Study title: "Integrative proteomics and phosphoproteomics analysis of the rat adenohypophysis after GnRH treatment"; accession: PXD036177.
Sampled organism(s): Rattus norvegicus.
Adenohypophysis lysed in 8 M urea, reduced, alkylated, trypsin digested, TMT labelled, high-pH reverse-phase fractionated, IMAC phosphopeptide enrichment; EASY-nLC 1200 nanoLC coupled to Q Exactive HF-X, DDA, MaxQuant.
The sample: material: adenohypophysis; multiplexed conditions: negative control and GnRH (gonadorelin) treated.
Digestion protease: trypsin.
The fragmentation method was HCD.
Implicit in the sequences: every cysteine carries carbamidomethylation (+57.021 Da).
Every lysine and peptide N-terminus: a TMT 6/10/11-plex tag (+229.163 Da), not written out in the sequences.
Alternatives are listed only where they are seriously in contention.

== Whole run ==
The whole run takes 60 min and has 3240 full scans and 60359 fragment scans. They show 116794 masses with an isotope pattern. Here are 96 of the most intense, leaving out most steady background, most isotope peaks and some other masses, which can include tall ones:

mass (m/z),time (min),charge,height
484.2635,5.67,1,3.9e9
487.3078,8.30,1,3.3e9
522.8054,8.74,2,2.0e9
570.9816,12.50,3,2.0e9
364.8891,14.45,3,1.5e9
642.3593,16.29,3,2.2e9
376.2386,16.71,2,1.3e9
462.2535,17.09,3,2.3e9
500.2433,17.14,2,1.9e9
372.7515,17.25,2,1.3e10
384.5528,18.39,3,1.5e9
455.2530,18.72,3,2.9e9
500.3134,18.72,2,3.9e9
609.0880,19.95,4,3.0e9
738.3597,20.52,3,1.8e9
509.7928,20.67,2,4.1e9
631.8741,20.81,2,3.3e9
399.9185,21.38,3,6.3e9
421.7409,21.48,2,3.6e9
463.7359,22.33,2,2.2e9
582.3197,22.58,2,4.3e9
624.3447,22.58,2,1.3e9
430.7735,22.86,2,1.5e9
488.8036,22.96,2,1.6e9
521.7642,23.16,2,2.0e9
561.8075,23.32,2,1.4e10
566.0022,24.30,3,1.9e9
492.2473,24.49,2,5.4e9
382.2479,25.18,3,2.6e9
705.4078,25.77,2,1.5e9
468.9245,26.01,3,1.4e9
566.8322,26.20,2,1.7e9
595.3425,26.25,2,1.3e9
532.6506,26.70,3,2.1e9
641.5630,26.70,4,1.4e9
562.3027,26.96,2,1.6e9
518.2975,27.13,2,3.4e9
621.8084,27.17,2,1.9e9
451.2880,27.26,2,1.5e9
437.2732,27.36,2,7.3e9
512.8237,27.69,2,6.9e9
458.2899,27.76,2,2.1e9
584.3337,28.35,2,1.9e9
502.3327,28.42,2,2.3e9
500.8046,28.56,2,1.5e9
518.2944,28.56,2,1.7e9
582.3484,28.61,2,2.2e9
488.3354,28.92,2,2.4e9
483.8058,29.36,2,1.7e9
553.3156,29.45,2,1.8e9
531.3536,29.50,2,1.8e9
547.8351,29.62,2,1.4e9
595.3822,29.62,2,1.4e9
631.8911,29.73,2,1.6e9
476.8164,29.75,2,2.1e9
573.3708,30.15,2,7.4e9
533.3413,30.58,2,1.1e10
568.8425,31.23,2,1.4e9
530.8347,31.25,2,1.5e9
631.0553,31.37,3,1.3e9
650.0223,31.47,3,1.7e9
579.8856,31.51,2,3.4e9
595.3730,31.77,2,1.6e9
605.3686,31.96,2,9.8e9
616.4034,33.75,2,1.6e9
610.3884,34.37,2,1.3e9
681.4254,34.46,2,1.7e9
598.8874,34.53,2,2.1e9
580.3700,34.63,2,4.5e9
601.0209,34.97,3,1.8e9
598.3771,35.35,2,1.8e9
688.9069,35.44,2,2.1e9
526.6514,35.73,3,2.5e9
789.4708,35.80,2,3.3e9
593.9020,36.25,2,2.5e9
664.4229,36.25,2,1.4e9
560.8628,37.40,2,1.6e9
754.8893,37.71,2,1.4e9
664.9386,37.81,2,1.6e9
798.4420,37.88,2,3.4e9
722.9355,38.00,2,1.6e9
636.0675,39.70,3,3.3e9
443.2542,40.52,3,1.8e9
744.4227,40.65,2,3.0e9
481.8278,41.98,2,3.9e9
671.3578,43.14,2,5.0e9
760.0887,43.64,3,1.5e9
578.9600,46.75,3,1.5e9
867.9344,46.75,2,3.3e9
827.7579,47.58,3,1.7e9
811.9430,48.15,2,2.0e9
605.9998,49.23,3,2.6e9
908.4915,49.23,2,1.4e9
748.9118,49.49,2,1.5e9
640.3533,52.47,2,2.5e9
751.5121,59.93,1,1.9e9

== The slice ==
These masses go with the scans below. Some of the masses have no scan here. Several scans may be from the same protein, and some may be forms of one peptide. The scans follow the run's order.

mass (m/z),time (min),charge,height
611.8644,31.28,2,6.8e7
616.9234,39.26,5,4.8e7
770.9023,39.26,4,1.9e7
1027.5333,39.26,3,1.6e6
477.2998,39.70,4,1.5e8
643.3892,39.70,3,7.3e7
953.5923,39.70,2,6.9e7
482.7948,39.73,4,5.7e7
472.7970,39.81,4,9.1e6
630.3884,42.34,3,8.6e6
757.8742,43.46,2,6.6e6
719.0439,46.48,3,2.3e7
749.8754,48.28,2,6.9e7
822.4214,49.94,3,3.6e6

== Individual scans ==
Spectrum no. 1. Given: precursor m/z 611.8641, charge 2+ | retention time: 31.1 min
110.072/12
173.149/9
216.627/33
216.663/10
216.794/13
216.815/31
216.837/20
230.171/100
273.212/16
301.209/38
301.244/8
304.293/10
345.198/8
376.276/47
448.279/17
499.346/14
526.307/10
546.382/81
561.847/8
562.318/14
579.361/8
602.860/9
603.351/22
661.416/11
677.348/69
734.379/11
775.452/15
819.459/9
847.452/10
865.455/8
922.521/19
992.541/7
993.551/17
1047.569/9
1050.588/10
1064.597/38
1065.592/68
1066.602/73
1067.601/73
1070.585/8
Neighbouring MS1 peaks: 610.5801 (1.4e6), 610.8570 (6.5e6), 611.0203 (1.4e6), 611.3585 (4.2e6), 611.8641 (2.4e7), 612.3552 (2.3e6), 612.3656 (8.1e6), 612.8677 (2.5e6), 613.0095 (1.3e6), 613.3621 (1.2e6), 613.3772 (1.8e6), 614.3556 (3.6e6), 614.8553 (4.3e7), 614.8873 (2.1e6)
First choice: AFNDGLK
Probability correct: 99%
Not ruled out: none
Protein: Hemoglobin subunit beta-1 (Hbb, P02091) (or a close relative)
Peak annotations:
* 230.17 = intact tag
* 273.21 = a1
* 301.21 = b1
* 376.28 = y1
* 448.28 = b2
* 546.38 = y3
* 562.32 = b3
* 602.86 = prec-H2O++
* 603.35 = prec-NH3++
* 661.42 = y4
* 677.35 = b4
* 775.45 = y5
* 819.46 = a6
* 847.45 = b6
* 922.52 = y6

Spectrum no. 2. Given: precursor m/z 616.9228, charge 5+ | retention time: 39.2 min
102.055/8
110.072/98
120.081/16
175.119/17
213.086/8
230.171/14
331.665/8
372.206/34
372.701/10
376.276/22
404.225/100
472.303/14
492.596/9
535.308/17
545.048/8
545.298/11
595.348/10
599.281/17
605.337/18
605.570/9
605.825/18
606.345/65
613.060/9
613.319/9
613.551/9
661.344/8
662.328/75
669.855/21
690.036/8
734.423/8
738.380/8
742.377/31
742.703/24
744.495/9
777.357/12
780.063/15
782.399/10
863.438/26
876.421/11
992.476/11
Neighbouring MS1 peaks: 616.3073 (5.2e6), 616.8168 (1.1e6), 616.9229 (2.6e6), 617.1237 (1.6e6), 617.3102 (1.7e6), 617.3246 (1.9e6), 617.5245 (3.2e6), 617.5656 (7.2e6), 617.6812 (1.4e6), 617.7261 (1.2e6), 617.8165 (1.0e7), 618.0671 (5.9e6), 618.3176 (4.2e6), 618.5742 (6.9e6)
First choice: GTFAHLSELHCDKLHVDPENFR
Probability correct: 90%
Not ruled out: none
Protein: Hemoglobin subunit beta-1 (Hbb, P02091) (or a close relative)
Peak annotations:
* 102.06 = immonium E
* 110.07 = immonium H
* 120.08 = immonium F
* 175.12 = y1
* 213.09 = int. DP
* 230.17 = intact tag
* 331.67 = y5++
* 372.21 = b5++
* 535.31 = b3
* 606.35 = b4
* 613.32 = prec-H2O^5
* 662.33 = y5
* 690.04 = b14+++
* 742.38 = y16+++
* 777.36 = y6
* 780.06 = y17+++
* 876.42 = y7

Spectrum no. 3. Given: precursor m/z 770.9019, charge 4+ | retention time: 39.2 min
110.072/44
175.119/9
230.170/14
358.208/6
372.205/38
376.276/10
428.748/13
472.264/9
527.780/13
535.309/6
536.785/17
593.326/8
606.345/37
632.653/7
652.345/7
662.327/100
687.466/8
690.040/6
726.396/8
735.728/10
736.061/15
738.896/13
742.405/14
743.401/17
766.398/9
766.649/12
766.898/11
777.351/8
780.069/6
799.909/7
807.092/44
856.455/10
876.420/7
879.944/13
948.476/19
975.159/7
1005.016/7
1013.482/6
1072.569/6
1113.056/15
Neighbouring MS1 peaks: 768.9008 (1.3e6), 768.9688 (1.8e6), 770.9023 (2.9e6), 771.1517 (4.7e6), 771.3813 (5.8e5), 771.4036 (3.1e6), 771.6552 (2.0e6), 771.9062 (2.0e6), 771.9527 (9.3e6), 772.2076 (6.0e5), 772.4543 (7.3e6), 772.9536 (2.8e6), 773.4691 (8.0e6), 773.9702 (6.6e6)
Same neutral mass as scan 2, at another charge and at about the same time. Shared peaks include that scan's b4, b5++, b14+++, y1, y5, y6, y7 and y17+++.
First choice: GTFAHLSELHCDKLHVDPENFR
Probability correct: 99%
Not ruled out: none
Protein: Hemoglobin subunit beta-1 (Hbb, P02091) (or a close relative)
Peak annotations:
* 110.07 = immonium H
* 175.12 = y1
* 230.17 = intact tag
* 372.21 = b5++
* 428.75 = b6++
* 472.26 = b7++
* 527.78 = b8-H2O++
* 535.31 = b3
* 536.79 = b8++
* 593.33 = b9++
* 606.35 = b4
* 632.65 = y13+++
* 652.35 = b13+++
* 662.33 = y5
* 690.04 = b14+++
* 735.73 = b15+++
* 736.06 = b15+++ M+1
* 743.40 = b5
* 766.40 = prec-H2O++++
* 766.65 = prec-NH3++++
* 766.90 = prec-NH3++++ M+1
* 777.35 = y6
* 780.07 = y17+++
* 807.09 = b17+++
* 876.42 = y7
* 879.94 = y12++
* 948.48 = y13++
* 1005.02 = y14++
* 1013.48 = y8
* 1072.57 = b8
* 1113.06 = y16++

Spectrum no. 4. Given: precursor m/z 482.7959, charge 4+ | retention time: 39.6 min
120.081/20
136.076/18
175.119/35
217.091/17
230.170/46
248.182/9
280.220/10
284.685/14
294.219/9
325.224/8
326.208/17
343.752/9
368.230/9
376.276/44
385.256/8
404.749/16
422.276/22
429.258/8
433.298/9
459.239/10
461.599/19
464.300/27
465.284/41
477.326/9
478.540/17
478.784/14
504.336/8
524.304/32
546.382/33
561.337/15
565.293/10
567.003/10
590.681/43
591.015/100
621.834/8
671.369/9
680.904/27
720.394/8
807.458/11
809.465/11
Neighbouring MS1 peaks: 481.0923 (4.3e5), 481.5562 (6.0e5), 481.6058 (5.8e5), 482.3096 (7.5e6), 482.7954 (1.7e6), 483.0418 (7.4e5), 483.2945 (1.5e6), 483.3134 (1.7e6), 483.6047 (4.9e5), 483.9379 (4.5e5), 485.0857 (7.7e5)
First choice: KVINAFNDGLK + a sodium ion in place of a proton (+21.982 Da) (site open)
Probability correct: 90%
Not ruled out: none
Protein: Hemoglobin subunit beta-1 (Hbb, P02091) (or a close relative)
Peak annotations:
* 120.08 = immonium F
* 230.17 = intact tag
* 294.22 = b1++
* 343.75 = b2++
* 376.28 = y1
* 478.54 = prec-NH3++++
* 546.38 = y3
* 565.29 = y8++
* 621.83 = y9++
* 671.37 = y10++
* 720.39 = b9++

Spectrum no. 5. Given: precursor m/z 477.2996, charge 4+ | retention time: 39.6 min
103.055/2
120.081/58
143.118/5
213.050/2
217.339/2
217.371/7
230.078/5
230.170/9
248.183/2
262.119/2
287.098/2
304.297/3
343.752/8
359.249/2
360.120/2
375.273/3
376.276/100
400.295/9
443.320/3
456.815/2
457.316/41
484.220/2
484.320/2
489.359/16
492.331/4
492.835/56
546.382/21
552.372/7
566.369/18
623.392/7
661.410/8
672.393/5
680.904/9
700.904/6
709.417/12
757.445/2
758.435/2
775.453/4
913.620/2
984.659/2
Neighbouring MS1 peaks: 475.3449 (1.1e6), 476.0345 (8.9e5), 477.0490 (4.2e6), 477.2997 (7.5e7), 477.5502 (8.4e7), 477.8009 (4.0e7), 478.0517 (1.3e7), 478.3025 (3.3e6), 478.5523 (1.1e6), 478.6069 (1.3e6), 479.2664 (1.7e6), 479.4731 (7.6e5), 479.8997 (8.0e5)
Compared with scan 4, this peptide measures about 21.99 Da lighter. The peaks in common include that scan's b2++, y1 and y3. Moved by the same mass, divided by the ion's charge: scan 4's b9++ to 709.42.
First choice: KVINAFNDGLK
Probability correct: 99%
Not ruled out: none
Protein: Hemoglobin subunit beta-1 (Hbb, P02091) (or a close relative)
Peak annotations:
* 120.08 = immonium F
* 230.08 = int. ND
* 230.17 = intact tag
* 262.12 = int. FN
* 287.10 = int. NDG
* 343.75 = b2++
* 359.25 = y1-NH3
* 376.28 = y1
* 400.30 = b3++
* 457.32 = b4++
* 484.32 = b5-NH3++
* 489.36 = y2
* 492.84 = b5++
* 546.38 = y3
* 566.37 = b6++
* 623.39 = b7++
* 661.41 = y4
* 672.39 = b8-NH3++
* 680.90 = b8++
* 700.90 = b9-NH3++
* 709.42 = b9++
* 757.45 = y5-H2O
* 775.45 = y5
* 913.62 = b4
* 984.66 = b5

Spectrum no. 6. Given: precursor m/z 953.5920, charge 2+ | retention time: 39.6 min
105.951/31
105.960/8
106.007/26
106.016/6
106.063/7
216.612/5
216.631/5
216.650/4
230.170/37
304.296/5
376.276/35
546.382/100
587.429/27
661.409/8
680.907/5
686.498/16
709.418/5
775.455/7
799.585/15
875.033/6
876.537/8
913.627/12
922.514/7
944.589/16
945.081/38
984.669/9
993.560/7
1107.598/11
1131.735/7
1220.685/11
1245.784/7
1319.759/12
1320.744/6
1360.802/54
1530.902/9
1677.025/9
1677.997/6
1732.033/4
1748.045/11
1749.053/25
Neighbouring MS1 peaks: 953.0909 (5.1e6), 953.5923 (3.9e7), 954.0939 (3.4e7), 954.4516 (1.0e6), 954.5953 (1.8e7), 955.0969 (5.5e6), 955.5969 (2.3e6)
Same neutral mass as scan 5, at another charge and at about the same time. The peaks in common include that scan's b4, b5, b8++, b9++, y1, y3, y4 and y5.
First choice: KVINAFNDGLK
Probability correct: 99%
Not ruled out: none
Protein: Hemoglobin subunit beta-1 (Hbb, P02091) (or a close relative)
Peak annotations:
* 230.17 = intact tag
* 376.28 = y1
* 546.38 = y3
* 587.43 = b1
* 661.41 = y4
* 680.91 = b8++
* 686.50 = b2
* 709.42 = b9++
* 775.46 = y5
* 799.59 = b3
* 913.63 = b4
* 922.51 = y6
* 944.59 = prec-H2O++
* 945.08 = prec-NH3++
* 984.67 = b5
* 993.56 = y7
* 1107.60 = y8
* 1131.74 = b6
* 1220.69 = y9
* 1245.78 = b7
* 1319.76 = y10
* 1360.80 = b8
* 1530.90 = b10

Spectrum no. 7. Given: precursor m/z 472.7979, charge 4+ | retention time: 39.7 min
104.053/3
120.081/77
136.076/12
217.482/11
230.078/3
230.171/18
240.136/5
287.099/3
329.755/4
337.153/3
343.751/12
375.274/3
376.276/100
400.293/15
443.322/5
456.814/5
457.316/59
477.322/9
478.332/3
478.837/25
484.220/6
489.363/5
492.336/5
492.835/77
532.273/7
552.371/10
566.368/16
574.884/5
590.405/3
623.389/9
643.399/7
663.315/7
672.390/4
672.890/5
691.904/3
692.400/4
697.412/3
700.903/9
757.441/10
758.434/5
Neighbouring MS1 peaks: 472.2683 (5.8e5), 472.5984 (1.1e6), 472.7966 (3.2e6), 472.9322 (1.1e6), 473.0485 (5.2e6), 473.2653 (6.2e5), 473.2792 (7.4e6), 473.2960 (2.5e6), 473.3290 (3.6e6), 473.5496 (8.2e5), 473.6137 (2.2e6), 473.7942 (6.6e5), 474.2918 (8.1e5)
Against scan 5, the neutral mass is about 18.01 Da lighter. The peaks in common include scan 5's b2++, b3++, b4++, b5++, b6++, b7++, y1 and y2. Shifted by that mass: scan 5's y4 to 643.40, y5 to 757.44.
First choice: KVINAFND(-h2o)GLK
Probability correct: 90%
Not ruled out: none
Protein: Hemoglobin subunit beta-1 (Hbb, P02091) (or a close relative)
Peak annotations:
* 120.08 = immonium F
* 230.17 = intact tag
* 343.75 = b2++
* 376.28 = y1
* 400.29 = b3++
* 457.32 = b4++
* 489.36 = y2
* 492.84 = b5++
* 566.37 = b6++
* 623.39 = b7++
* 643.40 = y4
* 757.44 = y5

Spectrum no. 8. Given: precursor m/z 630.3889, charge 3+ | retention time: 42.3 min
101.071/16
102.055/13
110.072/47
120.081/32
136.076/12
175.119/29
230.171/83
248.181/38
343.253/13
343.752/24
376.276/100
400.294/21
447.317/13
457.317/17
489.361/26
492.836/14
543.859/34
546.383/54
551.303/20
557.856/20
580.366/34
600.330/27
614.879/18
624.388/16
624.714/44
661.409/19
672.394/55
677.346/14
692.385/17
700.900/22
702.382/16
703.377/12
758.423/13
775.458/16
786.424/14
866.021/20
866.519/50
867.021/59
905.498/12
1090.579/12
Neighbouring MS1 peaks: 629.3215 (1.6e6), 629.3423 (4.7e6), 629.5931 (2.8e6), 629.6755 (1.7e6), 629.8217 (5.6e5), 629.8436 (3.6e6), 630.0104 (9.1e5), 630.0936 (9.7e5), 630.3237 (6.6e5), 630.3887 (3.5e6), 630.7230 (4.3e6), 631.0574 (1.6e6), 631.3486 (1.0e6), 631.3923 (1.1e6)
Relative to scan 5, the neutral mass is about 17.02 Da lighter. Shared peaks include scan 5's b2++, b3++, b4++, b5++, y1, y2, y3 and y4. Shifted by that mass, divided by the ion's charge: scan 5's b7++ to 614.88, b8++ to 672.39, b9++ to 700.90, y5 to 758.42.
First choice: KVINAFN(-nh3)DGLK
Probability correct: 50%
Not ruled out: none
Protein: Hemoglobin subunit beta-1 (Hbb, P02091) (or a close relative), if the peptide is right
Peak annotations:
* 120.08 = immonium F
* 230.17 = intact tag
* 343.75 = b2++
* 376.28 = y1
* 400.29 = b3++
* 457.32 = b4++
* 489.36 = y2
* 492.84 = b5++
* 546.38 = y3
* 557.86 = b6-NH3++
* 614.88 = b7++
* 624.39 = prec-H2O+++
* 624.71 = prec-NH3+++
* 661.41 = y4
* 672.39 = b8++
* 692.39 = b9-NH3++
* 700.90 = b9++
* 758.42 = y5
* 905.50 = y6
* 1090.58 = y8

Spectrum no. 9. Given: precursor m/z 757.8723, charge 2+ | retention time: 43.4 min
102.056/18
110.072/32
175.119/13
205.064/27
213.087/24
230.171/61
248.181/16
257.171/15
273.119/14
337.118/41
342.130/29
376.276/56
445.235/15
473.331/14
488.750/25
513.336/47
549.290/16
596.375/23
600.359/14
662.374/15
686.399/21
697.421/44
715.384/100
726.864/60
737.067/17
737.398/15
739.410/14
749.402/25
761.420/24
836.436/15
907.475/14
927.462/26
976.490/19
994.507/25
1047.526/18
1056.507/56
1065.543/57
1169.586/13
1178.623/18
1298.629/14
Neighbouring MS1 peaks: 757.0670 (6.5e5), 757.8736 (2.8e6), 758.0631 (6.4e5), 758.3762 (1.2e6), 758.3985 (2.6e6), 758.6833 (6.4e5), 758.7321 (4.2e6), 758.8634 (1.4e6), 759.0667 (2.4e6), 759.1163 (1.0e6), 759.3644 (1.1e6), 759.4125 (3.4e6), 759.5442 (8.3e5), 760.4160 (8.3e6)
First choice: FGDLSSASAIM(ox)GN
Probability correct: 99%
Not ruled out: none
Protein: Hemoglobin subunit beta-1 (Hbb, P02091) (or a close relative)
Peak annotations:
* 230.17 = intact tag
* 273.12 = y3-CH4SO
* 337.12 = y3
* 549.29 = b3
* 662.37 = b4
* 749.40 = b5
* 836.44 = b6
* 907.48 = b7
* 976.49 = b8-H2O
* 994.51 = b8
* 1047.53 = b9-H2O
* 1065.54 = b9
* 1178.62 = b10

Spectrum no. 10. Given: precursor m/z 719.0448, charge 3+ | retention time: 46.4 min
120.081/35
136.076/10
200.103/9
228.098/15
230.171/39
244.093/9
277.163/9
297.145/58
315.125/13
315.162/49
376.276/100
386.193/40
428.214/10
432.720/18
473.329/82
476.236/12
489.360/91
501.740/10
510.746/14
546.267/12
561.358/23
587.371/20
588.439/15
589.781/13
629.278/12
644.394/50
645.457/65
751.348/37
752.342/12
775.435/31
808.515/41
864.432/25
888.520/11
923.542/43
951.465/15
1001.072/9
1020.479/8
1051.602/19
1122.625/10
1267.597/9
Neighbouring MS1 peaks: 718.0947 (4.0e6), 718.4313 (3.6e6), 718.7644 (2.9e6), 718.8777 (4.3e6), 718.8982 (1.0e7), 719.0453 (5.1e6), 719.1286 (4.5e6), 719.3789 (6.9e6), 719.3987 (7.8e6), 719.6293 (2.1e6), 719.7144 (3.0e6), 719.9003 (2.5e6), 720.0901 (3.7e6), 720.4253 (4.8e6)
First choice: DSFGDLSSASAIMGNPK
Probability correct: 99%
Not ruled out: none
Protein: Hemoglobin subunit beta-1 (Hbb, P02091) (or a close relative)
Peak annotations:
* 120.08 = immonium F
* 230.17 = intact tag
* 376.28 = y1
* 473.33 = y2
* 587.37 = y3
* 644.39 = y4
* 751.35 = b5
* 775.44 = y5
* 864.43 = b6
* 888.52 = y6
* 951.47 = b7
* 1020.48 = b8-H2O
* 1267.60 = b11

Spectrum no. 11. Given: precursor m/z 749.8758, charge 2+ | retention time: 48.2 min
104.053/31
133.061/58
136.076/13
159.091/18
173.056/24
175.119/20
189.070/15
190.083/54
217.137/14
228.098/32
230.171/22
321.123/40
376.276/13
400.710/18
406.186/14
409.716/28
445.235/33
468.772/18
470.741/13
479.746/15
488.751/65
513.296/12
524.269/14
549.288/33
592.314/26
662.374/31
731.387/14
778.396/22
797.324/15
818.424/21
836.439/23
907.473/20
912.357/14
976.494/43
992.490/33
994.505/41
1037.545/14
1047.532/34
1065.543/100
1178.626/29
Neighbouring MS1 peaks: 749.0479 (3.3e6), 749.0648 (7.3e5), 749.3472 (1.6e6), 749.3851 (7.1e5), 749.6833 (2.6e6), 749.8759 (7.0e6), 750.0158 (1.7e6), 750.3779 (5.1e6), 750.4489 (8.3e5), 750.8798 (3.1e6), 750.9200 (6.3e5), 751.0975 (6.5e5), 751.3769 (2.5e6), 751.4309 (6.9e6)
Against scan 9, the neutral mass is about 15.99 Da lighter. Recurring here: that scan's b3, b4, b6, b7, b8, b9 and b10. Shifted by that mass: scan 9's y3 to 321.12.
First choice: FGDLSSASAIMGN
Probability correct: 99%
Not ruled out: none
Protein: Hemoglobin subunit beta-1 (Hbb, P02091) (or a close relative)
Peak annotations:
* 104.05 = immonium M
* 133.06 = y1
* 173.06 = y2-NH3
* 189.07 = int. MG
* 190.08 = y2
* 230.17 = intact tag
* 321.12 = y3
* 549.29 = b3
* 662.37 = b4
* 731.39 = b5-H2O
* 818.42 = b6-H2O
* 836.44 = b6
* 907.47 = b7
* 976.49 = b8-H2O
* 994.51 = b8
* 1037.55 = a9
* 1047.53 = b9-H2O
* 1065.54 = b9
* 1178.63 = b10

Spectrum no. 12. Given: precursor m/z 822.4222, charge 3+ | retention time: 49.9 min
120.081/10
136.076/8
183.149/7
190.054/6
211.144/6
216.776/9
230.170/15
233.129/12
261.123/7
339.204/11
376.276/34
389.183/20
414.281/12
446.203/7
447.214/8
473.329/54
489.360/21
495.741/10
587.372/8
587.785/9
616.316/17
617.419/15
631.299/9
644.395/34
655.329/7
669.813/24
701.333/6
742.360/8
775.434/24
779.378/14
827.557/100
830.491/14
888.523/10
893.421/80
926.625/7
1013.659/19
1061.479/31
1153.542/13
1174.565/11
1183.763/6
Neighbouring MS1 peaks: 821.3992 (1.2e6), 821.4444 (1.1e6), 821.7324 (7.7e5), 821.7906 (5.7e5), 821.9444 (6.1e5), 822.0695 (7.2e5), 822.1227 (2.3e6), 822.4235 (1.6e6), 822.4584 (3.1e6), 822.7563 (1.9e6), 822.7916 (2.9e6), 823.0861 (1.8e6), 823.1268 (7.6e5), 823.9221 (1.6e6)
Compared with scan 10, the neutral mass is about 310.13 Da heavier. Recurring here: scan 10's y1, y2, y3, y4, y5 and y6. Moved by the same mass: scan 10's b5 to 1061.48 (b7 here), b6 to 1174.57 (b8 here).
First choice: YFDSFGDLSSASAIMGNPK
Probability correct: 99%
Not ruled out: none
Protein: Hemoglobin subunit beta-1 (Hbb, P02091) (or a close relative)
Peak annotations:
* 120.08 = immonium F
* 136.08 = immonium Y
* 230.17 = intact tag
* 376.28 = y1
* 473.33 = y2
* 587.37 = y3
* 644.40 = y4
* 655.33 = b3
* 742.36 = b4
* 775.43 = y5
* 888.52 = y6
* 1061.48 = b7
* 1174.57 = b8

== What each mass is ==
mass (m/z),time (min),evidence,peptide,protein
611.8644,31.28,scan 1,AFNDGLK,Hbb (or a close relative)
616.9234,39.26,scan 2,GTFAHLSELHCDKLHVDPENFR,Hbb (or a close relative)
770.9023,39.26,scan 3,GTFAHLSELHCDKLHVDPENFR,Hbb (or a close relative)
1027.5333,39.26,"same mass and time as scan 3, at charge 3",GTFAHLSELHCDKLHVDPENFR,Hbb (or a close relative)
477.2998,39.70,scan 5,KVINAFNDGLK,Hbb (or a close relative)
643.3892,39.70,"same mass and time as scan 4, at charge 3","KVINAFNDGLK, carrying a sodium ion in place of a proton (+21.982 Da) at an undetermined site",Hbb (or a close relative)
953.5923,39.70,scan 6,KVINAFNDGLK,Hbb (or a close relative)
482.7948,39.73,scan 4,"KVINAFNDGLK and a sodium ion in place of a proton (+21.982 Da), position not fixed by the fragments",Hbb (or a close relative)
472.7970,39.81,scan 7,KVINAFND(-h2o)GLK,Hbb (or a close relative)
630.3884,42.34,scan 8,KVINAFN(-nh3)DGLK (uncertain),"Hbb (or a close relative), if the peptide is right"
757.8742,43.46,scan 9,FGDLSSASAIM(ox)GN,Hbb (or a close relative)
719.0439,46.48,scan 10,DSFGDLSSASAIMGNPK,Hbb (or a close relative)
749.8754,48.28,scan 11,FGDLSSASAIMGN,Hbb (or a close relative)
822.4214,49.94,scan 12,YFDSFGDLSSASAIMGNPK,Hbb (or a close relative)

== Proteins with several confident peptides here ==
- Scans 1, 2, 3, 4, 5, 6, 7, 9, 10, 11 and 12: 6 peptides of Hemoglobin subunit beta-1 (Hbb, P02091). These scans cover residues 42-60, 67-77 and 84-105 of its 147 residues. 4 of the peptides could also come from a close relative. Scan 8 may belong here too.